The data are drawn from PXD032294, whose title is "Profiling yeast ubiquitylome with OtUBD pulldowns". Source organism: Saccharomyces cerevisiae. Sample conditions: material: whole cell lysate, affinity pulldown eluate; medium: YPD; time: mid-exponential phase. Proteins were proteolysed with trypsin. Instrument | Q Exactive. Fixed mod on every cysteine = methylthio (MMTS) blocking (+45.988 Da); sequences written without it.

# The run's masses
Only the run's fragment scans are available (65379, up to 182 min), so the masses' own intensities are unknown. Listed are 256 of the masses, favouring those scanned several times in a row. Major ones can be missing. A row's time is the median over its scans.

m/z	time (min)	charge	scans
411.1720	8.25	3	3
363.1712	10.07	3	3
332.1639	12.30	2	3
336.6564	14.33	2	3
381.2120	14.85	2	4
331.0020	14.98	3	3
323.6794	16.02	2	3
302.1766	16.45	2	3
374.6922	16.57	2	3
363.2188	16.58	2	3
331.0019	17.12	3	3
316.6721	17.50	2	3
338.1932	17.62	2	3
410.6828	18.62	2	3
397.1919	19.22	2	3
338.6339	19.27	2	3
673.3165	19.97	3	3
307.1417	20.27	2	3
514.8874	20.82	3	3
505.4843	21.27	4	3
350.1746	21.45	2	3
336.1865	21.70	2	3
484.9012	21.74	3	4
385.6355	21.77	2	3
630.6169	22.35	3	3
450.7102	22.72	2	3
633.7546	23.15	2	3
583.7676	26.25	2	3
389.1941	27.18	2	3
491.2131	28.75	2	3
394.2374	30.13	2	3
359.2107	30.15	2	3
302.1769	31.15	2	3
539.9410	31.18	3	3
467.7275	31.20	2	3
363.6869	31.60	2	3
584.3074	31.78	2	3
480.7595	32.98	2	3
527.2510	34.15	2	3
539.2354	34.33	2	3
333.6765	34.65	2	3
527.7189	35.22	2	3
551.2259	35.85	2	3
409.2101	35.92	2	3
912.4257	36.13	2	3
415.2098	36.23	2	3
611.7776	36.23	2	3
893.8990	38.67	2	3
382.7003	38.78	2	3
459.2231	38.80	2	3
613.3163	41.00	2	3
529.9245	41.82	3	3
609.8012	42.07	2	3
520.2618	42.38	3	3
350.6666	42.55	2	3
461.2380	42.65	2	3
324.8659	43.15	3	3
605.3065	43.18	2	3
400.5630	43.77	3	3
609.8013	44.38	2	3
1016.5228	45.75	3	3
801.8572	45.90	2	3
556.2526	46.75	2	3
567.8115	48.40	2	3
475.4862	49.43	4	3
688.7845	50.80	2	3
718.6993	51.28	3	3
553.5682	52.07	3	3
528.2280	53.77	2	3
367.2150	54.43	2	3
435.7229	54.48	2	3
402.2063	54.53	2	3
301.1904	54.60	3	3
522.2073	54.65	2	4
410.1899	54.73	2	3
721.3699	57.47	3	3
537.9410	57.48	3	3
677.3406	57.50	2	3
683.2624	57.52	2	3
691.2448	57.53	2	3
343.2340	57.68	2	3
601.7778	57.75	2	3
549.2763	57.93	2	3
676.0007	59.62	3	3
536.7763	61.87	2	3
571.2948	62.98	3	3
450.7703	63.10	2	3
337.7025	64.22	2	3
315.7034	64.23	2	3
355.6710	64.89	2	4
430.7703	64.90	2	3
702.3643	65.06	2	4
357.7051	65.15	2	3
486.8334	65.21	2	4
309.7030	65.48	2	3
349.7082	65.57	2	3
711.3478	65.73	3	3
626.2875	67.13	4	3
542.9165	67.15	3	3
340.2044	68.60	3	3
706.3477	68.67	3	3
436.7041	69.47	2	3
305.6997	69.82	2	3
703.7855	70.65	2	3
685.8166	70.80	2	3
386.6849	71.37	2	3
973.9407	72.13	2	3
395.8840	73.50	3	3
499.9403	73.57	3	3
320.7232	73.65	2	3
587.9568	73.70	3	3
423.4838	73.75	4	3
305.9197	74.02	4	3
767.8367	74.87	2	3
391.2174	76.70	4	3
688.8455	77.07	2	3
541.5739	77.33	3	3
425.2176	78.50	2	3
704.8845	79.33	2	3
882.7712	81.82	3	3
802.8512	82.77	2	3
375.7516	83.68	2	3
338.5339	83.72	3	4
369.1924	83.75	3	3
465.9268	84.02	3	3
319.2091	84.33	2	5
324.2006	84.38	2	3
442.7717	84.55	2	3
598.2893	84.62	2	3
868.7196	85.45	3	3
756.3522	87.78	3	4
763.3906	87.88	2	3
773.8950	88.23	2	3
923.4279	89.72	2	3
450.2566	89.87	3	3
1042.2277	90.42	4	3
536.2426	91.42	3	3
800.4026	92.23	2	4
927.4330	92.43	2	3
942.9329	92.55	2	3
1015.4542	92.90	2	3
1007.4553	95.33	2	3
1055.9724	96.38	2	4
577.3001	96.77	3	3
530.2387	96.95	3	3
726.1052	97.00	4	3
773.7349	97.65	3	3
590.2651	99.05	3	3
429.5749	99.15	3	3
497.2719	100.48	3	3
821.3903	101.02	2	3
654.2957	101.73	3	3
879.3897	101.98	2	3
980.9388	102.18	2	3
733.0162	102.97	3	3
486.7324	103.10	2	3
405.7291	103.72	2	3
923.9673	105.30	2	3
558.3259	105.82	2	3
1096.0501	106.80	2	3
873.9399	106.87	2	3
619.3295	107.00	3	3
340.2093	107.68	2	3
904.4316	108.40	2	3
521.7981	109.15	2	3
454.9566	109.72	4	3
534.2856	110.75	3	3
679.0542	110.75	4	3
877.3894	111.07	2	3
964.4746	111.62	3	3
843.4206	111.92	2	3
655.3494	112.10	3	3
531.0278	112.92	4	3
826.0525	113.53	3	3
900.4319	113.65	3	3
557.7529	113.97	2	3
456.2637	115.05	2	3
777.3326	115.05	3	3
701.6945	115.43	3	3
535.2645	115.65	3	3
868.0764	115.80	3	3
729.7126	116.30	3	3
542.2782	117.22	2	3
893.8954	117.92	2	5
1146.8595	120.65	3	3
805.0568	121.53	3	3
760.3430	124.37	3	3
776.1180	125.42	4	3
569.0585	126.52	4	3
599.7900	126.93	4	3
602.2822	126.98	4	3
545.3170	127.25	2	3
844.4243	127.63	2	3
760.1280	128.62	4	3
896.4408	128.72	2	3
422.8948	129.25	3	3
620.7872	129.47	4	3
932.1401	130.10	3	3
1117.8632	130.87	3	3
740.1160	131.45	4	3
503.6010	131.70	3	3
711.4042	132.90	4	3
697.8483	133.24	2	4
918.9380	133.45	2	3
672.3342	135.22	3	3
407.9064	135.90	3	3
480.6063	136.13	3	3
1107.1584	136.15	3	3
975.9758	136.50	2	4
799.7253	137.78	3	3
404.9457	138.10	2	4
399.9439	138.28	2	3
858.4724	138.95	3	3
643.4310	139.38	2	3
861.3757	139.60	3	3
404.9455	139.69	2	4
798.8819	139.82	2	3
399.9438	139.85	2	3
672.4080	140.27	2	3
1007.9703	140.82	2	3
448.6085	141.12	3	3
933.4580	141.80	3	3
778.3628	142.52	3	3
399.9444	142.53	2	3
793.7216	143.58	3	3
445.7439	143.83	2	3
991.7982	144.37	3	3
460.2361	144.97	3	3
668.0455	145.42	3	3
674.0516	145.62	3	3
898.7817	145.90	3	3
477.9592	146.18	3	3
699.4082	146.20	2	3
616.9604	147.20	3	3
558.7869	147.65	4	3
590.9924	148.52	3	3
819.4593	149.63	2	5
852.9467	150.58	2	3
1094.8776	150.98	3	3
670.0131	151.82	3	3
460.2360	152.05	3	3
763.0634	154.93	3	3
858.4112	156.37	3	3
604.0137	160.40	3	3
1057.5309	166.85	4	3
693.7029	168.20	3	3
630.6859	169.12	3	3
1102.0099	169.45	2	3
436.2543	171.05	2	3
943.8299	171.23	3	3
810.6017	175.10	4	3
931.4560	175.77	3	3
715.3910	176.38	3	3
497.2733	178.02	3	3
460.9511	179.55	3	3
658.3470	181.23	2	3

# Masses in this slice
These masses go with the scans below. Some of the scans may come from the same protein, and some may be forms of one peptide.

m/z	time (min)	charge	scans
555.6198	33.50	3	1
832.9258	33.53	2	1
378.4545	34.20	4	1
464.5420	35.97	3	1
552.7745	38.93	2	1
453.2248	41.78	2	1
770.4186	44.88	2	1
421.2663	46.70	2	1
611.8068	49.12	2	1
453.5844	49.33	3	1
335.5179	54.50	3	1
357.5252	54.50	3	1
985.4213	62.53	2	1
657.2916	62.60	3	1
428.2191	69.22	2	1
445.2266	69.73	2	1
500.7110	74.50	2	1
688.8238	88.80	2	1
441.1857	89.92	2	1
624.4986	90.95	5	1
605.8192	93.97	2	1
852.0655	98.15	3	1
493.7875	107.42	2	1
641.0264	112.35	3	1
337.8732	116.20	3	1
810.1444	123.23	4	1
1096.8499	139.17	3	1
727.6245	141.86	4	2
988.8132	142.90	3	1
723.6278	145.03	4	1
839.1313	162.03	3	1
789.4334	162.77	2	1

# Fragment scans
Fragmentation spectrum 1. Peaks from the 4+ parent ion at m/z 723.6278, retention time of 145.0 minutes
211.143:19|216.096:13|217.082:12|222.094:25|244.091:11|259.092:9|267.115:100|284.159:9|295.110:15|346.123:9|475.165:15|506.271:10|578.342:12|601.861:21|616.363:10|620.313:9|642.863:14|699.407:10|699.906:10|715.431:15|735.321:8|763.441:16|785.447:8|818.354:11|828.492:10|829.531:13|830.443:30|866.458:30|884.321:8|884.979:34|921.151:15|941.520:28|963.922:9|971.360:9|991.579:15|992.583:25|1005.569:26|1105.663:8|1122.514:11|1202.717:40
Peaks accounted for:
mz,ion
216.096,int NE-CO
217.082,int SE
244.091,int NE
259.092,int EE
267.115,a2
295.110,b2
346.123,int SEE
475.165,int SEEE
578.342,y10 2+
642.863,y11 2+
699.407,y12 2+
699.906,y12 2+ 13C
763.441,y13 2+
785.447,y7
866.458,y22 3+
884.979,y15 2+
941.520,y16 2+
1005.569,y17 2+
Peptide: MYSEEEIKINEQLETLRPEILSAR - high, 90%

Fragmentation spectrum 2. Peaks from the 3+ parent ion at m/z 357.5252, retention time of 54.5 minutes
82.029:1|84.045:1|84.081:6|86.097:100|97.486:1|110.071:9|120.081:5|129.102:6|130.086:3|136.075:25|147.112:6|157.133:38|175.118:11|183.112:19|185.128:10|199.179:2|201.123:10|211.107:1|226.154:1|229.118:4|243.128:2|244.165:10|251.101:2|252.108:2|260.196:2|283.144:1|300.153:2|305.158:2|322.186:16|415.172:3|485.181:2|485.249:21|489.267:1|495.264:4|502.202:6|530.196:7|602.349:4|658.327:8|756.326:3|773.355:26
Peaks accounted for:
mz,ion
84.081,Imm-K-NH3
86.097,Imm-L/I
110.071,Imm-H
129.102,y1-H2O
130.086,y1-NH3
136.075,Imm-Y
147.112,y1
157.133,a2
185.128,b2
201.123,int ID-CO
226.154,y2-H2O
229.118,int ID
244.165,y2
252.108,int NH
300.153,int AID
415.172,int YNH
495.264,y4
530.196,int DYNH
658.327,y5
756.326,y6-NH3
773.355,y6
Peptide: LAIDYNHPK - very high, 99%

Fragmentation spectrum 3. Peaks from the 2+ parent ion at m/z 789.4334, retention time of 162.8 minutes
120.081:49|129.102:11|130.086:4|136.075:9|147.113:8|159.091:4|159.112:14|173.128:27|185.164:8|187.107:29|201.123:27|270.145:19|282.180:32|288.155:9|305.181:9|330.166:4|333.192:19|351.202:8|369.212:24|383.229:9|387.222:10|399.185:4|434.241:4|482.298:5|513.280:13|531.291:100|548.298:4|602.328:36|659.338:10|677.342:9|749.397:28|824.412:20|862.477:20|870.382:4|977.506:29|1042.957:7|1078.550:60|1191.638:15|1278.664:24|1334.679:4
Peaks accounted for:
mz,ion
120.081,Imm-F
129.102,y1-H2O
130.086,y1-NH3
147.113,y1
159.091,Imm-W
159.112,a2
173.128,int SL-CO
187.107,b2
201.123,int SL
270.145,int APT
282.180,b3-H2O
288.155,int SLS
330.166,int ITD
333.192,y2
369.212,b4-H2O
387.222,b4
434.241,y3
482.298,b5-H2O
513.280,y4-H2O
531.291,y4
602.328,y5
749.397,y6
862.477,y7
977.506,y8
1078.550,y9
1191.638,y10
1278.664,y11
Peptide: VSLSITDLFAPTWK - very high, 99%

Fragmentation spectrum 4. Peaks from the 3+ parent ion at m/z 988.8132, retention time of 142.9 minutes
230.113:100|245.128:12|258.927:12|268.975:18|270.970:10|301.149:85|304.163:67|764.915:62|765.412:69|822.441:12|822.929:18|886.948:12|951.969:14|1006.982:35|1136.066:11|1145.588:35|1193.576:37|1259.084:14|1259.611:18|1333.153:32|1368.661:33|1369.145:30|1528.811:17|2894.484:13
Peaks accounted for:
mz,ion
230.113,b2
301.149,b3
304.163,y2
764.915,y13 2+
765.412,y13 2+ 13C
822.441,y14 2+
886.948,y15 2+
1006.982,b17-NH3 2+
1136.066,y19 2+
1145.588,y10
1193.576,y20 2+
1259.084,y21 2+
1528.811,y13
Peptide: TQAFMDQLQEEN[Deamidated]NIRPIFIAANDER - high, 85%

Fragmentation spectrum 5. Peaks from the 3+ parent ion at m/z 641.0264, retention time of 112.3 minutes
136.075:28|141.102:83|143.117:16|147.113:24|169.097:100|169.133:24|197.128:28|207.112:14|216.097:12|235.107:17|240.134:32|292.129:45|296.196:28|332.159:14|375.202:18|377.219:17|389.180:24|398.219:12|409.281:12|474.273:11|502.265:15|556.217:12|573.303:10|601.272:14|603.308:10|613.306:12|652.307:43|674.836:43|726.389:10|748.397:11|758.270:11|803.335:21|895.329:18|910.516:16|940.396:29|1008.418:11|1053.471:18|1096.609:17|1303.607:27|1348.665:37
Peaks accounted for:
mz,ion
147.113,y1
398.219,b3
613.306,b5
726.389,b6
910.516,y8
1096.609,y10
Peptide: LFHSQIVSVTNHLNALK - high, 90%

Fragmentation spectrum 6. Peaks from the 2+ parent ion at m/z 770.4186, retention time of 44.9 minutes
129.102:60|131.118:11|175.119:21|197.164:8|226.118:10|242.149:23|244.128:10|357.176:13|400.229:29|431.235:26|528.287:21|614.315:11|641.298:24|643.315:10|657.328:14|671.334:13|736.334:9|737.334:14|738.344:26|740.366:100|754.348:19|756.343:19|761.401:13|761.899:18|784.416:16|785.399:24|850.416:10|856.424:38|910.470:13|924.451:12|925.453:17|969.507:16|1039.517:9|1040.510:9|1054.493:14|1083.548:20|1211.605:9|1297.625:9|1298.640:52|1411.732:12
Peaks accounted for:
mz,ion
175.119,y1
400.229,y3
528.287,y4
657.328,y5
761.401,precursor-H2O 2+
761.899,precursor-NH3 2+
856.424,y7
969.507,y8
1083.548,y9
1211.605,y10
1298.640,y11
1411.732,y12
Peptide: KLSQNLAQEQPQR - very high, 99%

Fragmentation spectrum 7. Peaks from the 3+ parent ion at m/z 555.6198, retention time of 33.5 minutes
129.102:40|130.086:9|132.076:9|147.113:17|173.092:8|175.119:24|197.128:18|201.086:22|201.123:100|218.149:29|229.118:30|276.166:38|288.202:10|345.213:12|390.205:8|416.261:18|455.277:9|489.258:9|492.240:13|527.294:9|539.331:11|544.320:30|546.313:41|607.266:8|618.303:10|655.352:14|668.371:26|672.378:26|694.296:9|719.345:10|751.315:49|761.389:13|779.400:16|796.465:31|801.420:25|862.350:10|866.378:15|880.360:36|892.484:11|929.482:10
Peaks accounted for:
mz,ion
175.119,y1
288.202,y2
416.261,y3
489.258,b4-H2O
527.294,y4-NH3
544.320,y4
618.303,b5-NH3
655.352,y5-NH3
672.378,y5
719.345,b6-NH3
801.420,y6
929.482,y7
Peptide: QLQHQTQEQQQIR - very high, 99%
Probable second peptide in the scan: DLEGSDTDTR (2+, m/z 554.74): b2 229.118, y2 276.166, y4 492.240, y5 607.266, y6 694.296, y8 880.360

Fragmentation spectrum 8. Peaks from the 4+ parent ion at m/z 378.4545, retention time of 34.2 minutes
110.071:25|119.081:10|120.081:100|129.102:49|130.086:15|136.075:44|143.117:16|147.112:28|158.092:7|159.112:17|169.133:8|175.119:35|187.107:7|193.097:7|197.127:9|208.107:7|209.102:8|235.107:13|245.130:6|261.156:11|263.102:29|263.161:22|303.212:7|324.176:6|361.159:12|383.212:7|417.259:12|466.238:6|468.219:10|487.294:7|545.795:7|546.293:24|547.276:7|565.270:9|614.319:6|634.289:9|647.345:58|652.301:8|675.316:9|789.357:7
Peaks accounted for:
mz,ion
110.071,Imm-H
158.092,y1-NH3
159.112,a2
175.119,y1
187.107,b2
303.212,y2
324.176,y5 2+
417.259,y3
545.795,y10 2+
546.293,y4
565.270,int PHASTA
614.319,y11 2+
647.345,y5
Peptide: VSPHASTAITENKR - very high, 99%

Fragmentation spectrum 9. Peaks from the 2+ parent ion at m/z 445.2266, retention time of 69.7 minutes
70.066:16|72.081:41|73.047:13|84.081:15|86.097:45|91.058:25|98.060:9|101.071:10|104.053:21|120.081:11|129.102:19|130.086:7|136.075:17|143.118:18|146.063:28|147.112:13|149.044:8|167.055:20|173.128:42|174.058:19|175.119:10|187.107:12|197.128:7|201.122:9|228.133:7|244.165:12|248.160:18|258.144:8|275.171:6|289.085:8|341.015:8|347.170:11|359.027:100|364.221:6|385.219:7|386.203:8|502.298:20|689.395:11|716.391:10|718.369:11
Peaks accounted for:
mz,ion
72.081,Imm-V
84.081,Imm-K-NH3
101.071,Imm-Q
104.053,Imm-M
129.102,y1-H2O
130.086,y1-NH3
146.063,a1
147.112,y1
174.058,b1
258.144,y2-NH3
275.171,y2
289.085,b2
385.219,y3-H2O
386.203,y3-NH3
502.298,y4
716.391,y6
Peptide: [Acetyl]-MDVVQQK - very high, 99%

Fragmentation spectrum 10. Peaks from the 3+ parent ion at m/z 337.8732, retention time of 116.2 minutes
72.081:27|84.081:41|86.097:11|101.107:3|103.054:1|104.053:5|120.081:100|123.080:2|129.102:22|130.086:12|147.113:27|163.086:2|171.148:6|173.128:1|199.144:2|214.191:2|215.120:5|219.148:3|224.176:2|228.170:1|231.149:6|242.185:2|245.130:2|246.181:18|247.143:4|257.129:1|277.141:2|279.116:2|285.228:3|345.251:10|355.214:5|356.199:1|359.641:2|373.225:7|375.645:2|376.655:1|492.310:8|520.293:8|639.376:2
Peaks accounted for:
mz,ion
72.081,Imm-V
84.081,Imm-K-NH3
86.097,Imm-L/I
101.107,a1
104.053,Imm-M
120.081,Imm-F
129.102,y1-H2O
130.086,y1-NH3
147.113,y1
171.148,int VV-CO
173.128,y3 2+
199.144,int VV
214.191,a2
219.148,int FV-CO
224.176,b2-H2O
228.170,y2-H2O
242.185,b2
245.130,int LM
246.181,y2
247.143,int FV
279.116,int MF
345.251,y3
355.214,b3-H2O
356.199,b3-NH3
373.225,b3
492.310,y4
520.293,b4
Peptide: KLMFFVVK - very high, 99%

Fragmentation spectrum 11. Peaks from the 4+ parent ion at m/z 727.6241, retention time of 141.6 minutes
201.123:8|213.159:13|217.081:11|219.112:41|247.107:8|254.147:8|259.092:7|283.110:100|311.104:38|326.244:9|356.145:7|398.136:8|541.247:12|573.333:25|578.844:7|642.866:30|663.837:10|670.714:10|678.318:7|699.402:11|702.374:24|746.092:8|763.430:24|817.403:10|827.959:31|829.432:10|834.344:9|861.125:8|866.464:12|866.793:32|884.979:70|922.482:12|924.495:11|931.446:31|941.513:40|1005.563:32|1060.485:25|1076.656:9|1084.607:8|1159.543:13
Against scan 1, this peptide measures about 15.99 Da heavier. Shared peaks include scan 1's y11 2+, y12 2+, y13 2+, y15 2+, y16 2+, y17 2+ and y22 3+.
Peaks accounted for:
mz,ion
201.123,int LS
217.081,int SE
247.107,b2-CH4SO
259.092,int EE
283.110,a2
311.104,b2
398.136,b3
642.866,y11 2+
670.714,y17 3+
699.402,y12 2+
763.430,y13 2+
827.959,y14 2+
834.344,b7-CH4SO
866.464,y22 3+
866.793,y22 3+ 13C
884.979,y15 2+
941.513,y16 2+
1005.563,y17 2+
Peptide: M[Oxidation]YSEEEIKINEQLETLRPEILSAR - high, 90%

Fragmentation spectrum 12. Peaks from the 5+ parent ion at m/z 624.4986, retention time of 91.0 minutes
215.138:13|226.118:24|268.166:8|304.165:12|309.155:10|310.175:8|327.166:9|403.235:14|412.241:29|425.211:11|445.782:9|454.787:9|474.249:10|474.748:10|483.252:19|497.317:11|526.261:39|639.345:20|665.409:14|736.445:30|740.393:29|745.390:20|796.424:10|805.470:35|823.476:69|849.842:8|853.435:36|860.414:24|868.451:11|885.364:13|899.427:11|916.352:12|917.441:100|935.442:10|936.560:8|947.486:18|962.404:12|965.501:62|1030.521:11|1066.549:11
Peaks accounted for:
mz,ion
309.155,int PQT-H2O
327.166,int PQT
425.211,y3
474.249,y8-H2O 2+
474.748,y8-H2O 2+ 13C
483.252,y8 2+
526.261,y4
639.345,y5
740.393,y6
849.842,b15 2+
868.451,y7
885.364,b16 2+
947.486,y8-H2O
962.404,b18-H2O 2+
965.501,y8
Peptide: DSNKPHKDSTDQDDDAATIVPQTLTYSR - high, 90%

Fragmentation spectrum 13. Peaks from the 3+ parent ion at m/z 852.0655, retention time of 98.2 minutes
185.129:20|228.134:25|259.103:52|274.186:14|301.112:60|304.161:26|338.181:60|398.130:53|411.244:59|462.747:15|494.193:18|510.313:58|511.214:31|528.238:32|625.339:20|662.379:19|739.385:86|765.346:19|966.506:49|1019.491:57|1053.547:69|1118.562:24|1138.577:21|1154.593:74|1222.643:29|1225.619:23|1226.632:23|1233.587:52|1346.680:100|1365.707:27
Peaks accounted for:
mz,ion
274.186,y2
411.244,y3
510.313,y4
625.339,y5
739.385,y6
966.506,y8
1053.547,y9
1154.593,y10
1225.619,y11
1226.632,y11 13C
Peptide: NANNLNLDTDDEATSNINDVHVR - high, 90%

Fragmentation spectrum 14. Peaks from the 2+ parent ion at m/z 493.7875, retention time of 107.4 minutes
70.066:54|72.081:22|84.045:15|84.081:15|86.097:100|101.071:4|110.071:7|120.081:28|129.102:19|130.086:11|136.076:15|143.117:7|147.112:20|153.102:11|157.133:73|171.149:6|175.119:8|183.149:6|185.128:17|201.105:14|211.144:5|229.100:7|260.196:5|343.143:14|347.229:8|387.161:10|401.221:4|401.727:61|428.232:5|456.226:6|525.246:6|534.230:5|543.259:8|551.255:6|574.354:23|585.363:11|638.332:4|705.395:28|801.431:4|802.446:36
Peaks accounted for:
mz,ion
70.066,Imm-P
84.081,Imm-K-NH3
86.097,Imm-L/I
129.102,y1-H2O
130.086,y1-NH3
147.112,y1
157.133,a2
183.149,int LP-CO
185.128,b2
201.105,int PM-CO
211.144,int LP
229.100,int PM
260.196,y2
343.143,int PMN
347.229,y3
401.727,y7 2+
456.226,int LPMN
543.259,int PMNLS
574.354,y5
705.395,y6
802.446,y7
Peptide: ALPMNLSIK - very high, 99%

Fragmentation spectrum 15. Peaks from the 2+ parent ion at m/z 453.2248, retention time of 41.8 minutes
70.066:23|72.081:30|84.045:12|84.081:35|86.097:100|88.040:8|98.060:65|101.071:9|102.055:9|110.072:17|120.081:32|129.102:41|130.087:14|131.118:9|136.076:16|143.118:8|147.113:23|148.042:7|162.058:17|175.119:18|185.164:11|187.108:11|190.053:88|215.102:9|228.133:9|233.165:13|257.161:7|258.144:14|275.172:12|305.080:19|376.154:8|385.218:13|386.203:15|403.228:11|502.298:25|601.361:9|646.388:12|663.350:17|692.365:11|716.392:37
Relative to scan 9, this peptide measures about 16.00 Da heavier. Recurring here: scan 9's y1, y2, y4 and y6. Moved by the same mass: scan 9's b1 to 190.053, b2 to 305.080.
Peaks accounted for:
mz,ion
72.081,Imm-V
84.045,Imm-Q-NH3
84.081,Imm-K-NH3
88.040,Imm-D
101.071,Imm-Q
129.102,y1-H2O
130.087,y1-NH3
147.113,y1
162.058,a1
190.053,b1
257.161,y2-H2O
258.144,y2-NH3
275.172,y2
305.080,b2
376.154,a3
385.218,y3-H2O
386.203,y3-NH3
403.228,y3
502.298,y4
601.361,y5
716.392,y6
Peptide: [Acetyl]-M[Oxidation]DVVQQK - very high, 99%

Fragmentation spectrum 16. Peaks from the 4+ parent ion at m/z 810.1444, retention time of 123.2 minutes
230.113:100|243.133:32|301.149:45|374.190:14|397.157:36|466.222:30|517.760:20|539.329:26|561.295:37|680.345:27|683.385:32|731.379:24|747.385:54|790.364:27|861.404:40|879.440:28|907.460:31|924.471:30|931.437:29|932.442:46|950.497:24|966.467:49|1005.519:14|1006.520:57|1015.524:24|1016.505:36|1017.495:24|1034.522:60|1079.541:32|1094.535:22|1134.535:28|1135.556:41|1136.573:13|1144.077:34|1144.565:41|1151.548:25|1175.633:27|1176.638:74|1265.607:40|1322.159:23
Peaks accounted for:
mz,ion
230.113,b2
301.149,b3
561.295,y4
790.364,y6
861.404,y7
932.442,y8
950.497,y16 2+
1006.520,y17-NH3 2+
1079.541,y18 2+
1135.556,y19-NH3 2+
1144.077,y19 2+
1144.565,b19-H2O 2+
1322.159,y22 2+
Peptide: TQAFM[Oxidation]DQLQ[Deamidated]EENNIRPIFIAANDEREK - very low, 35%; TQAFM[Oxidation]DQLQEENNIRPIFIAANDEREK picked at isotope +1 - very low, 25%; TQAFM[Oxidation]DQ[Deamidated]LQEENNIRPIFIAANDEREK - very low, 10%; TQAFM[Oxidation]DQLQEEN[Deamidated]NIRPIFIAANDEREK - very low, 10%

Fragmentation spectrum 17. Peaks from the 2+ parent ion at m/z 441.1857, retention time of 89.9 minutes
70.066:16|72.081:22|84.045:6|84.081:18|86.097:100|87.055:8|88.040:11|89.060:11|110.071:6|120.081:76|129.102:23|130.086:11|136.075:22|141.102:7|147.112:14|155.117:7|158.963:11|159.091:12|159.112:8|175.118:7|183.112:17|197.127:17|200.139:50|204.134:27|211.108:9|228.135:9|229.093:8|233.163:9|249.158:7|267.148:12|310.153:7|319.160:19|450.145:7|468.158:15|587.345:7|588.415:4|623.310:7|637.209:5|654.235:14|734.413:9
Peaks accounted for:
mz,ion
84.081,Imm-K-NH3
86.097,Imm-L/I
87.055,a1
129.102,y1-H2O
130.086,y1-NH3
147.112,y1
159.091,Imm-W
200.139,a2
204.134,y2
211.108,b2-NH3
228.135,b2
319.160,y3
450.145,y4-H2O
468.158,y4
637.209,y5-NH3
654.235,y5
Peptide: NLWCN[Deamidated]GK - very high, 99%

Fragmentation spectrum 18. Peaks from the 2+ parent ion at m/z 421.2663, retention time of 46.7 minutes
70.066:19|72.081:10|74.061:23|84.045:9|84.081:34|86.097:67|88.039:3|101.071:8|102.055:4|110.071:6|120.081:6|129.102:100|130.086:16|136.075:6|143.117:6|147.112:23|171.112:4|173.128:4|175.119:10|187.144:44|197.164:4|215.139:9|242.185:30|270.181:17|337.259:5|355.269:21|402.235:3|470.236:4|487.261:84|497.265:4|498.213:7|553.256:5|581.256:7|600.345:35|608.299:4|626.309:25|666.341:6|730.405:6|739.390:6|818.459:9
Peaks accounted for:
mz,ion
70.066,Imm-P
74.061,Imm-T
84.081,Imm-K-NH3
86.097,Imm-L/I
175.119,y1
242.185,b2
337.259,b3-H2O
355.269,b3
470.236,y4-NH3
487.261,y4
600.345,y5
Peptide: LKIPTNR - high, 85%

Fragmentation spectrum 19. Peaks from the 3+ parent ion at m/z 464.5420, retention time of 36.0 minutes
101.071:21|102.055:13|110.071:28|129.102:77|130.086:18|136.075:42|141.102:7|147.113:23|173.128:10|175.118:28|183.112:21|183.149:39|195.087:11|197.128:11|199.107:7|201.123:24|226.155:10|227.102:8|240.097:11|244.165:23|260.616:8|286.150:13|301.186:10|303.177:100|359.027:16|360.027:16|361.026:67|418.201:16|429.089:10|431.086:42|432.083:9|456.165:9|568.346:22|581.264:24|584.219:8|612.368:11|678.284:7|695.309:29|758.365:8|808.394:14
Peaks accounted for:
mz,ion
101.071,Imm-Q
110.071,Imm-H
136.075,Imm-Y
175.118,y1
286.150,y2-NH3
303.177,y2
418.201,y3
456.165,b4
581.264,y4
584.219,b5
678.284,y5-NH3
695.309,y5
808.394,y6
Peptide: M[Oxidation]NGHQLNYDQR - very high, 99%

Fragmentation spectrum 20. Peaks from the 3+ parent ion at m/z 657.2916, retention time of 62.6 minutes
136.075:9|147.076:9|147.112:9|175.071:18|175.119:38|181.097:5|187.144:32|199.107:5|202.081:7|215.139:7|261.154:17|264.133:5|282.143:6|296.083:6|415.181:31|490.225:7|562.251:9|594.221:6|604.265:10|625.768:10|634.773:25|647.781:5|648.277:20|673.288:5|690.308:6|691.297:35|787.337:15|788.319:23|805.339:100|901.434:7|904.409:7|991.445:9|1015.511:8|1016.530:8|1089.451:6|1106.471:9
Peaks accounted for:
mz,ion
147.076,a2
147.112,y1
175.071,b2
181.097,int PT-H2O
199.107,int PT
202.081,int NS
261.154,y2
415.181,int PTTD
490.225,y4
562.251,int PTTDF
604.265,y5
673.288,y6-H2O
690.308,int PTTDFQ
691.297,y6
787.337,y7-H2O
788.319,y7-NH3
805.339,y7
904.409,y8
991.445,y9
1089.451,y10-NH3
1106.471,y10
Peptide: SSPTTDFQDSVNSNNDNK - high, 90%

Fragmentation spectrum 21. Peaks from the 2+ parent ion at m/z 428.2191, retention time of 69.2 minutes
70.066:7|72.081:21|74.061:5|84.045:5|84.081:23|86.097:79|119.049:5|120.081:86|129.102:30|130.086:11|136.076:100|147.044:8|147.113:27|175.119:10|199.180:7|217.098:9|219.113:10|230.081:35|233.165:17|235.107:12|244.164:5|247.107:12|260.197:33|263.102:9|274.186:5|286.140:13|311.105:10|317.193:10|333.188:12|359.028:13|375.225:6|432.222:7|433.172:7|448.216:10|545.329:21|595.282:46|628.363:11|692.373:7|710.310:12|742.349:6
Peaks accounted for:
mz,ion
84.081,Imm-K-NH3
86.097,Imm-L/I
129.102,y1-H2O
130.086,y1-NH3
136.076,Imm-Y
147.113,y1
247.107,b2-CH4SO
260.197,y2
286.140,int GID
311.105,b2
375.225,y3
433.172,int M[Oxidation]GID
545.329,y5
628.363,y6-CH4SO
Peptide: YM[Oxidation]GIDLK - very high, 99%

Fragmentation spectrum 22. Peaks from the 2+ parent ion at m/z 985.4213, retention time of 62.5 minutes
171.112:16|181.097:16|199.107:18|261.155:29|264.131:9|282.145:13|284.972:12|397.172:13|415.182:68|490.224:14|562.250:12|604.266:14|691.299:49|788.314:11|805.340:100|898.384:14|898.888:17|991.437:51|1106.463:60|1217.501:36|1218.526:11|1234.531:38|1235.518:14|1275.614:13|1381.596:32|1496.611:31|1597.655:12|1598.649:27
The same neutral mass as scan 20, in a different charge state and at about the same time. The peaks in common include scan 20's y2, y4, y5, y6, y7, y9 and y10.
Peaks accounted for:
mz,ion
171.112,int PT-CO
181.097,int PT-H2O
199.107,int PT
261.155,y2
415.182,int PTTD
490.224,y4
562.250,int PTTDF
604.266,y5
691.299,y6
788.314,y7-NH3
805.340,y7
898.384,y16 2+
898.888,y16 2+ 13C
991.437,y9
1106.463,y10
1217.501,y11-NH3
1234.531,y11
1381.596,y12
1496.611,y13
1597.655,y14
Peptide: SSPTTDFQDSVNSNNDNK - very high, 99%

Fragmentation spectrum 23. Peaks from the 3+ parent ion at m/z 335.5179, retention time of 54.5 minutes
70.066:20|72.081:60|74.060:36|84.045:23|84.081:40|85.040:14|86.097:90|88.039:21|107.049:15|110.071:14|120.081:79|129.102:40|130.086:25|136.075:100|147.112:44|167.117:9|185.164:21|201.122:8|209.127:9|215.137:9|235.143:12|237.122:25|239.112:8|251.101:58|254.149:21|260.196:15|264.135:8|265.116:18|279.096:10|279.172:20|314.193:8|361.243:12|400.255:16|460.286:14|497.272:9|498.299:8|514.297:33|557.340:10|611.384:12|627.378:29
Peaks accounted for:
mz,ion
74.060,y1 2+
84.045,Imm-E-H2O
84.081,Imm-K-NH3
86.097,Imm-L/I
110.071,Imm-H
129.102,y1-H2O
130.086,y1-NH3
136.075,Imm-Y
147.112,y1
237.122,a2
260.196,y2
265.116,b2
361.243,y3
498.299,y4
611.384,y5
Peptide: TYEIHTLK - very high, 99%

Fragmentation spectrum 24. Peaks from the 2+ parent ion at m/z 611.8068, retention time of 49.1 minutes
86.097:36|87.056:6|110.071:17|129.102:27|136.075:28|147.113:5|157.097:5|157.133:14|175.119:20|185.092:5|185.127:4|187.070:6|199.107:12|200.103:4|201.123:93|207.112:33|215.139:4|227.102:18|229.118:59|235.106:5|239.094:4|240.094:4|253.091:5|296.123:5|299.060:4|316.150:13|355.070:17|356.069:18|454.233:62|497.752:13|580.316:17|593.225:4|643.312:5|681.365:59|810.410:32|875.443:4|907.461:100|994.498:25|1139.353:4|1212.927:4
Peaks accounted for:
mz,ion
86.097,Imm-L/I
136.075,Imm-Y
157.097,int SP-CO
175.119,y1
185.092,int SP
199.107,int PE-CO
201.123,a2
227.102,int PE
229.118,b2
316.150,b3
454.233,y6 2+
497.752,y7 2+
580.316,y3
681.365,y4
810.410,y5
907.461,y6
994.498,y7
Peptide: DLSPETYK[GG]R - high, 90%

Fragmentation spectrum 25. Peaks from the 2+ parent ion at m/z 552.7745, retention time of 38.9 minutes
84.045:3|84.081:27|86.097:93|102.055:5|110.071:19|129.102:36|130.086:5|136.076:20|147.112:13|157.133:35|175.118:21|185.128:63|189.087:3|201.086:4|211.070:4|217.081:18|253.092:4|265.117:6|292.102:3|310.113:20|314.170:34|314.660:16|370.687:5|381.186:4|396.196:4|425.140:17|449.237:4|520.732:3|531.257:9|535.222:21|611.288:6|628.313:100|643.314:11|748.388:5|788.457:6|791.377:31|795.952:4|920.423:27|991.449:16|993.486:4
Peaks accounted for:
mz,ion
84.045,Imm-E-H2O
86.097,Imm-L/I
102.055,Imm-E
136.076,Imm-Y
157.133,a2
175.118,y1
185.128,b2
201.086,int AE
314.170,b3
314.660,y6 2+
396.196,y7 2+
531.257,y5
611.288,y6-NH3
628.313,y6
791.377,y7
920.423,y8
991.449,y9
Peptide: IAEYPNGQGR - very high, 99%

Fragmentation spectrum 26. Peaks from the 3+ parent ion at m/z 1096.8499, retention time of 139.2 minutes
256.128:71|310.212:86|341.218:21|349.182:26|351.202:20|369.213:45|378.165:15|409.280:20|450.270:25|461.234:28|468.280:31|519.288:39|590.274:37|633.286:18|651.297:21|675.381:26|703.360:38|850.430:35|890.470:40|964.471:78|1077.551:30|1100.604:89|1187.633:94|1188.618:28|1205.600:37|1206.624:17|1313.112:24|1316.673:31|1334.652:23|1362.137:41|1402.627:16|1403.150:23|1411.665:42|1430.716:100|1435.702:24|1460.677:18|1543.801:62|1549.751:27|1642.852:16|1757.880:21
Peaks accounted for:
mz,ion
256.128,b3
310.212,int PIV
341.218,a4
351.202,b4-H2O
369.213,b4
409.280,int PIVV
450.270,b5-H2O
461.234,y4
468.280,b5
590.274,y5
703.360,y6
850.430,y7
964.471,y8
1077.551,y9
1205.600,y10
1334.652,y11
1362.137,y23-H3PO4 2+
1402.627,y23-NH3 2+
1411.665,y24-H3PO4 2+
1435.702,y12
1460.677,y24 2+
1549.751,y13
Peptide: SAPIVVDDNTRYS[Phospho]QLNTEQINFLENEAK - moderate, 75%; SAPIVVDDNT[Phospho]RYSQLNTEQINFLENEAK - very low, 10%
Positional isomers that this scan does not fully resolve.

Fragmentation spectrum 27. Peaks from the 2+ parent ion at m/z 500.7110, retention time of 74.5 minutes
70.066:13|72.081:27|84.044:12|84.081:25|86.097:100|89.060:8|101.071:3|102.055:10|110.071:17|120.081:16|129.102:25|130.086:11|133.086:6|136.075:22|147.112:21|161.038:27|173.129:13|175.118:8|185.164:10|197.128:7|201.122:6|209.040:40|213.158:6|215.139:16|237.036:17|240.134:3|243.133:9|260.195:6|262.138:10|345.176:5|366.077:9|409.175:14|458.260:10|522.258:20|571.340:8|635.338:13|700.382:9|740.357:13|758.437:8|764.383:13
Peaks accounted for:
mz,ion
84.044,Imm-E-H2O
84.081,Imm-K-NH3
86.097,Imm-L/I
102.055,Imm-E
129.102,y1-H2O
130.086,y1-NH3
147.112,y1
209.040,a2
215.139,int EI-CO
237.036,b2
243.133,int EI
262.138,y2
345.176,y3-CH4SO
366.077,b3
409.175,y3
458.260,y4-CH4SO
522.258,y4
571.340,y5-CH4SO
635.338,y5
700.382,y6-CH4SO
764.383,y6
Peptide: SCEIIM[Oxidation]DK - very high, 99%

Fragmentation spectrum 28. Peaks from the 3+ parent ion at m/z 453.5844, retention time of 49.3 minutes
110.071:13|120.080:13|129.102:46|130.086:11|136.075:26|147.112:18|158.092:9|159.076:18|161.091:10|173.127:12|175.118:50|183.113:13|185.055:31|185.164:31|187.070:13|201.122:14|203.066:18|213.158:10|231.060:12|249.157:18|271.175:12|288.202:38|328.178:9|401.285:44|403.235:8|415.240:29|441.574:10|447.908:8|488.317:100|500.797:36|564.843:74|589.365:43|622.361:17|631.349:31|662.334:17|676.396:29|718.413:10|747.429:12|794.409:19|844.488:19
Peaks accounted for:
mz,ion
158.092,y1-NH3
159.076,int AS
173.127,int SL-CO
175.118,y1
183.113,int SL-H2O
201.122,int SL
203.066,a2
231.060,b2
271.175,y2-NH3
288.202,y2
401.285,y3
415.240,y11 3+
447.908,precursor-NH3 3+
488.317,y4
500.797,y9 2+
564.843,y10 2+
589.365,y5
622.361,y11 2+
676.396,y6
747.429,y7
844.488,y8
Peptide: DDKRPASTSLLR - very high, 99%

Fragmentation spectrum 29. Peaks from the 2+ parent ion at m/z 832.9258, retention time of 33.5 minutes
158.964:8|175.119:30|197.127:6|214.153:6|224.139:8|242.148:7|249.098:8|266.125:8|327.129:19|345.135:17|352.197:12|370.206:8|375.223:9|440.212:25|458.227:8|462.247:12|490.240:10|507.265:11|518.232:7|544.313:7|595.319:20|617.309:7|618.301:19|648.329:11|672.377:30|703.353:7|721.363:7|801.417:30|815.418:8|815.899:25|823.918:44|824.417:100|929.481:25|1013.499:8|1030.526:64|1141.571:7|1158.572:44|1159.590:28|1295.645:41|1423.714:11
Same neutral mass as scan 7, at another charge and at about the same time. The peaks in common include scan 7's y1, y4, y5, y6 and y7.
Peaks accounted for:
mz,ion
175.119,y1
214.153,a2
224.139,b2-H2O
242.148,b2
266.125,int QH
352.197,b3-H2O
370.206,b3
490.240,b4-NH3
507.265,b4
544.313,y4
617.309,b5-H2O
618.301,b5-NH3
648.329,y10 2+
672.377,y5
703.353,y11-H2O 2+
801.417,y6
823.918,precursor-H2O 2+
824.417,precursor-NH3 2+
929.481,y7
1013.499,y8-NH3
1030.526,y8
1141.571,y9-NH3
1158.572,y9
1295.645,y10
1423.714,y11
Peptide: QLQHQTQEQQQIR - very high, 99%

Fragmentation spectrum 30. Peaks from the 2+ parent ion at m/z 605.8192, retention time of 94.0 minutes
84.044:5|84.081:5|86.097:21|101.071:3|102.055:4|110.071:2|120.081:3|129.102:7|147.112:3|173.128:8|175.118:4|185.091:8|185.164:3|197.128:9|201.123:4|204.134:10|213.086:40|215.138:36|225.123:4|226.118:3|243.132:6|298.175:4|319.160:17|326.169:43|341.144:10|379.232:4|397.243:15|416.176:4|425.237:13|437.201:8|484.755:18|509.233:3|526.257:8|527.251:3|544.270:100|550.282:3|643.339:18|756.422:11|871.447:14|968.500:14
Peaks accounted for:
mz,ion
84.044,Imm-E-H2O
84.081,Imm-K-NH3
86.097,Imm-L/I
101.071,Imm-Q
102.055,a1
129.102,y1-H2O
147.112,y1
185.091,int PD-CO
197.128,int VP
204.134,y2
213.086,int PD
215.138,a2
225.123,b2-H2O
226.118,int PQ
243.132,b2
319.160,y3
326.169,int LPD
341.144,int PQN[Deamidated]
425.237,int PDLV
437.201,b4-H2O
484.755,y9 2+
544.270,y5
550.282,b5-H2O
643.339,y6
756.422,y7
871.447,y8
968.500,y9
Peptide: ELPDLVPQN[Deamidated]GK - very high, 99%

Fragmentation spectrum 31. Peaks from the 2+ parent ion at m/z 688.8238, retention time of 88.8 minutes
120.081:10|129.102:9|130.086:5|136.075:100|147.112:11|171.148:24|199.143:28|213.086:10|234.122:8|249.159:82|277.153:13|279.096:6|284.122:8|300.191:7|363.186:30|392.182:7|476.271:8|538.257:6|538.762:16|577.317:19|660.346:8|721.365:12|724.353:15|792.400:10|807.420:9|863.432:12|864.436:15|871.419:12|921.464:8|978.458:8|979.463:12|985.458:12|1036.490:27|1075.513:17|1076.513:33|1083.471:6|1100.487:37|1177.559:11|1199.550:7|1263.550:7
Peaks accounted for:
mz,ion
120.081,Imm-F
129.102,y1-H2O
130.086,y1-NH3
136.075,Imm-Y
147.112,y1
249.159,a2
277.153,b2
279.096,int YD
363.186,y3
392.182,b3
476.271,y4
577.317,y5
724.353,y6
807.420,y7-CH4SO
871.419,y7
921.464,y8-CH4SO
985.458,y8
1036.490,y9-CH4SO
1083.471,b9-H2O
1100.487,y9
1199.550,y10-CH4SO
1263.550,y10
Peptide: LYDNFM[Oxidation]TISEK - very high, 99%

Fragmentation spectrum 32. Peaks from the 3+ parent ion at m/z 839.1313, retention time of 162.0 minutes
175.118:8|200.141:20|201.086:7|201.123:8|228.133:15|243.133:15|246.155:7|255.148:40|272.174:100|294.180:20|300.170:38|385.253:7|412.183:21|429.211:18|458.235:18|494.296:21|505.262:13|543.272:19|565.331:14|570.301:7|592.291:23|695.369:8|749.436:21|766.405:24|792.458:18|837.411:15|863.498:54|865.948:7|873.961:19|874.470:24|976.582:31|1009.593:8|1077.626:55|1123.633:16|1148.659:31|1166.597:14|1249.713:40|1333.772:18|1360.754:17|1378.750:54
Peaks accounted for:
mz,ion
175.118,y1
200.141,a2
228.133,b2
385.253,y3
412.183,b4-H2O
543.272,b5
749.436,y6
873.961,y15 2+
874.470,y15 2+ 13C
1009.593,y8
1123.633,y9
1333.772,y11
Peptide: INDSLILPSDNPLNFLHVQPLR - high, 90%

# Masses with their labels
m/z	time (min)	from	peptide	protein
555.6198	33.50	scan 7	QLQHQTQEQQQIR	YMR160W
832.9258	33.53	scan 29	QLQHQTQEQQQIR	YMR160W
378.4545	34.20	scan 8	VSPHASTAITENKR	AKL1
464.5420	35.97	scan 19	M[Oxidation]NGHQLNYDQR	YMR160W
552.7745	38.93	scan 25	IAEYPNGQGR	YMR160W
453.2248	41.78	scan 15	[Acetyl]-M[Oxidation]DVVQQK	YMR160W
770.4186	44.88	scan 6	KLSQNLAQEQPQR	YMR160W
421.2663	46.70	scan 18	LKIPTNR	YMR160W
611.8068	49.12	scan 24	DLSPETYK[GG]R	FZO1
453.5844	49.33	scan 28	DDKRPASTSLLR	FZO1
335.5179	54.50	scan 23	TYEIHTLK	FZO1
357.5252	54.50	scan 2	LAIDYNHPK	YMR160W
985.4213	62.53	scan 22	SSPTTDFQDSVNSNNDNK	YMR160W
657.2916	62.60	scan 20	SSPTTDFQDSVNSNNDNK	YMR160W
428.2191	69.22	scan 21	YM[Oxidation]GIDLK	YMR160W
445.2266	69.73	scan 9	[Acetyl]-MDVVQQK	YMR160W
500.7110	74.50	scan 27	SCEIIM[Oxidation]DK	FZO1
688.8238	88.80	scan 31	LYDNFM[Oxidation]TISEK	YMR160W
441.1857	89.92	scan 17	NLWCN[Deamidated]GK	YMR160W
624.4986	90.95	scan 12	DSNKPHKDSTDQDDDAATIVPQTLTYSR	FZO1
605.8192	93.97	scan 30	ELPDLVPQN[Deamidated]GK	FZO1
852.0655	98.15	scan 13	NANNLNLDTDDEATSNINDVHVR	YMR160W
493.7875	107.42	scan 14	ALPMNLSIK	FZO1
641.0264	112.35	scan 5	LFHSQIVSVTNHLNALK	FZO1
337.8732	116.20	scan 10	KLMFFVVK	FZO1
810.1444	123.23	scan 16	TQAFM[Oxidation]DQLQ[Deamidated]EENNIRPIFIAANDEREK (only a guess)	FZO1, if the peptide is right
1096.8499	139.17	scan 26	SAPIVVDDNTRYS[Phospho]QLNTEQINFLENEAK (site uncertain)	YMR160W
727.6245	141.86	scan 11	M[Oxidation]YSEEEIKINEQLETLRPEILSAR	FZO1
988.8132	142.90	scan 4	TQAFMDQLQEEN[Deamidated]NIRPIFIAANDER	FZO1
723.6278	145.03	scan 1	MYSEEEIKINEQLETLRPEILSAR	FZO1
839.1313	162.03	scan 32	INDSLILPSDNPLNFLHVQPLR	YMR160W
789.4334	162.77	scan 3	VSLSITDLFAPTWK	FZO1

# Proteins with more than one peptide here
- Scans 1, 3, 4, 5, 10, 11, 12, 14, 23, 24, 27, 28 and 30: 12 peptides of Mitofusin FZO1 (FZO1, P38297). These scans cover residues 10-37, 106-130, 164-180, 264-282, 292-303, 363-370, 391-399, 489-512, 635-648, 760-768 and 804-811 of its 855 residues. Scan 16 may belong here too.
- Scans 2, 6, 7, 9, 13, 15, 17, 18, 19, 20, 21, 22, 25, 26, 29, 31 and 32: 14 peptides of Uncharacterized protein YMR160W (YMR160W, Q03823). These scans cover residues 1-7, 11-23, 57-84, 100-127, 192-213, 277-289, 474-493, 497-533, 541-547 and 614-624 of its 816 residues.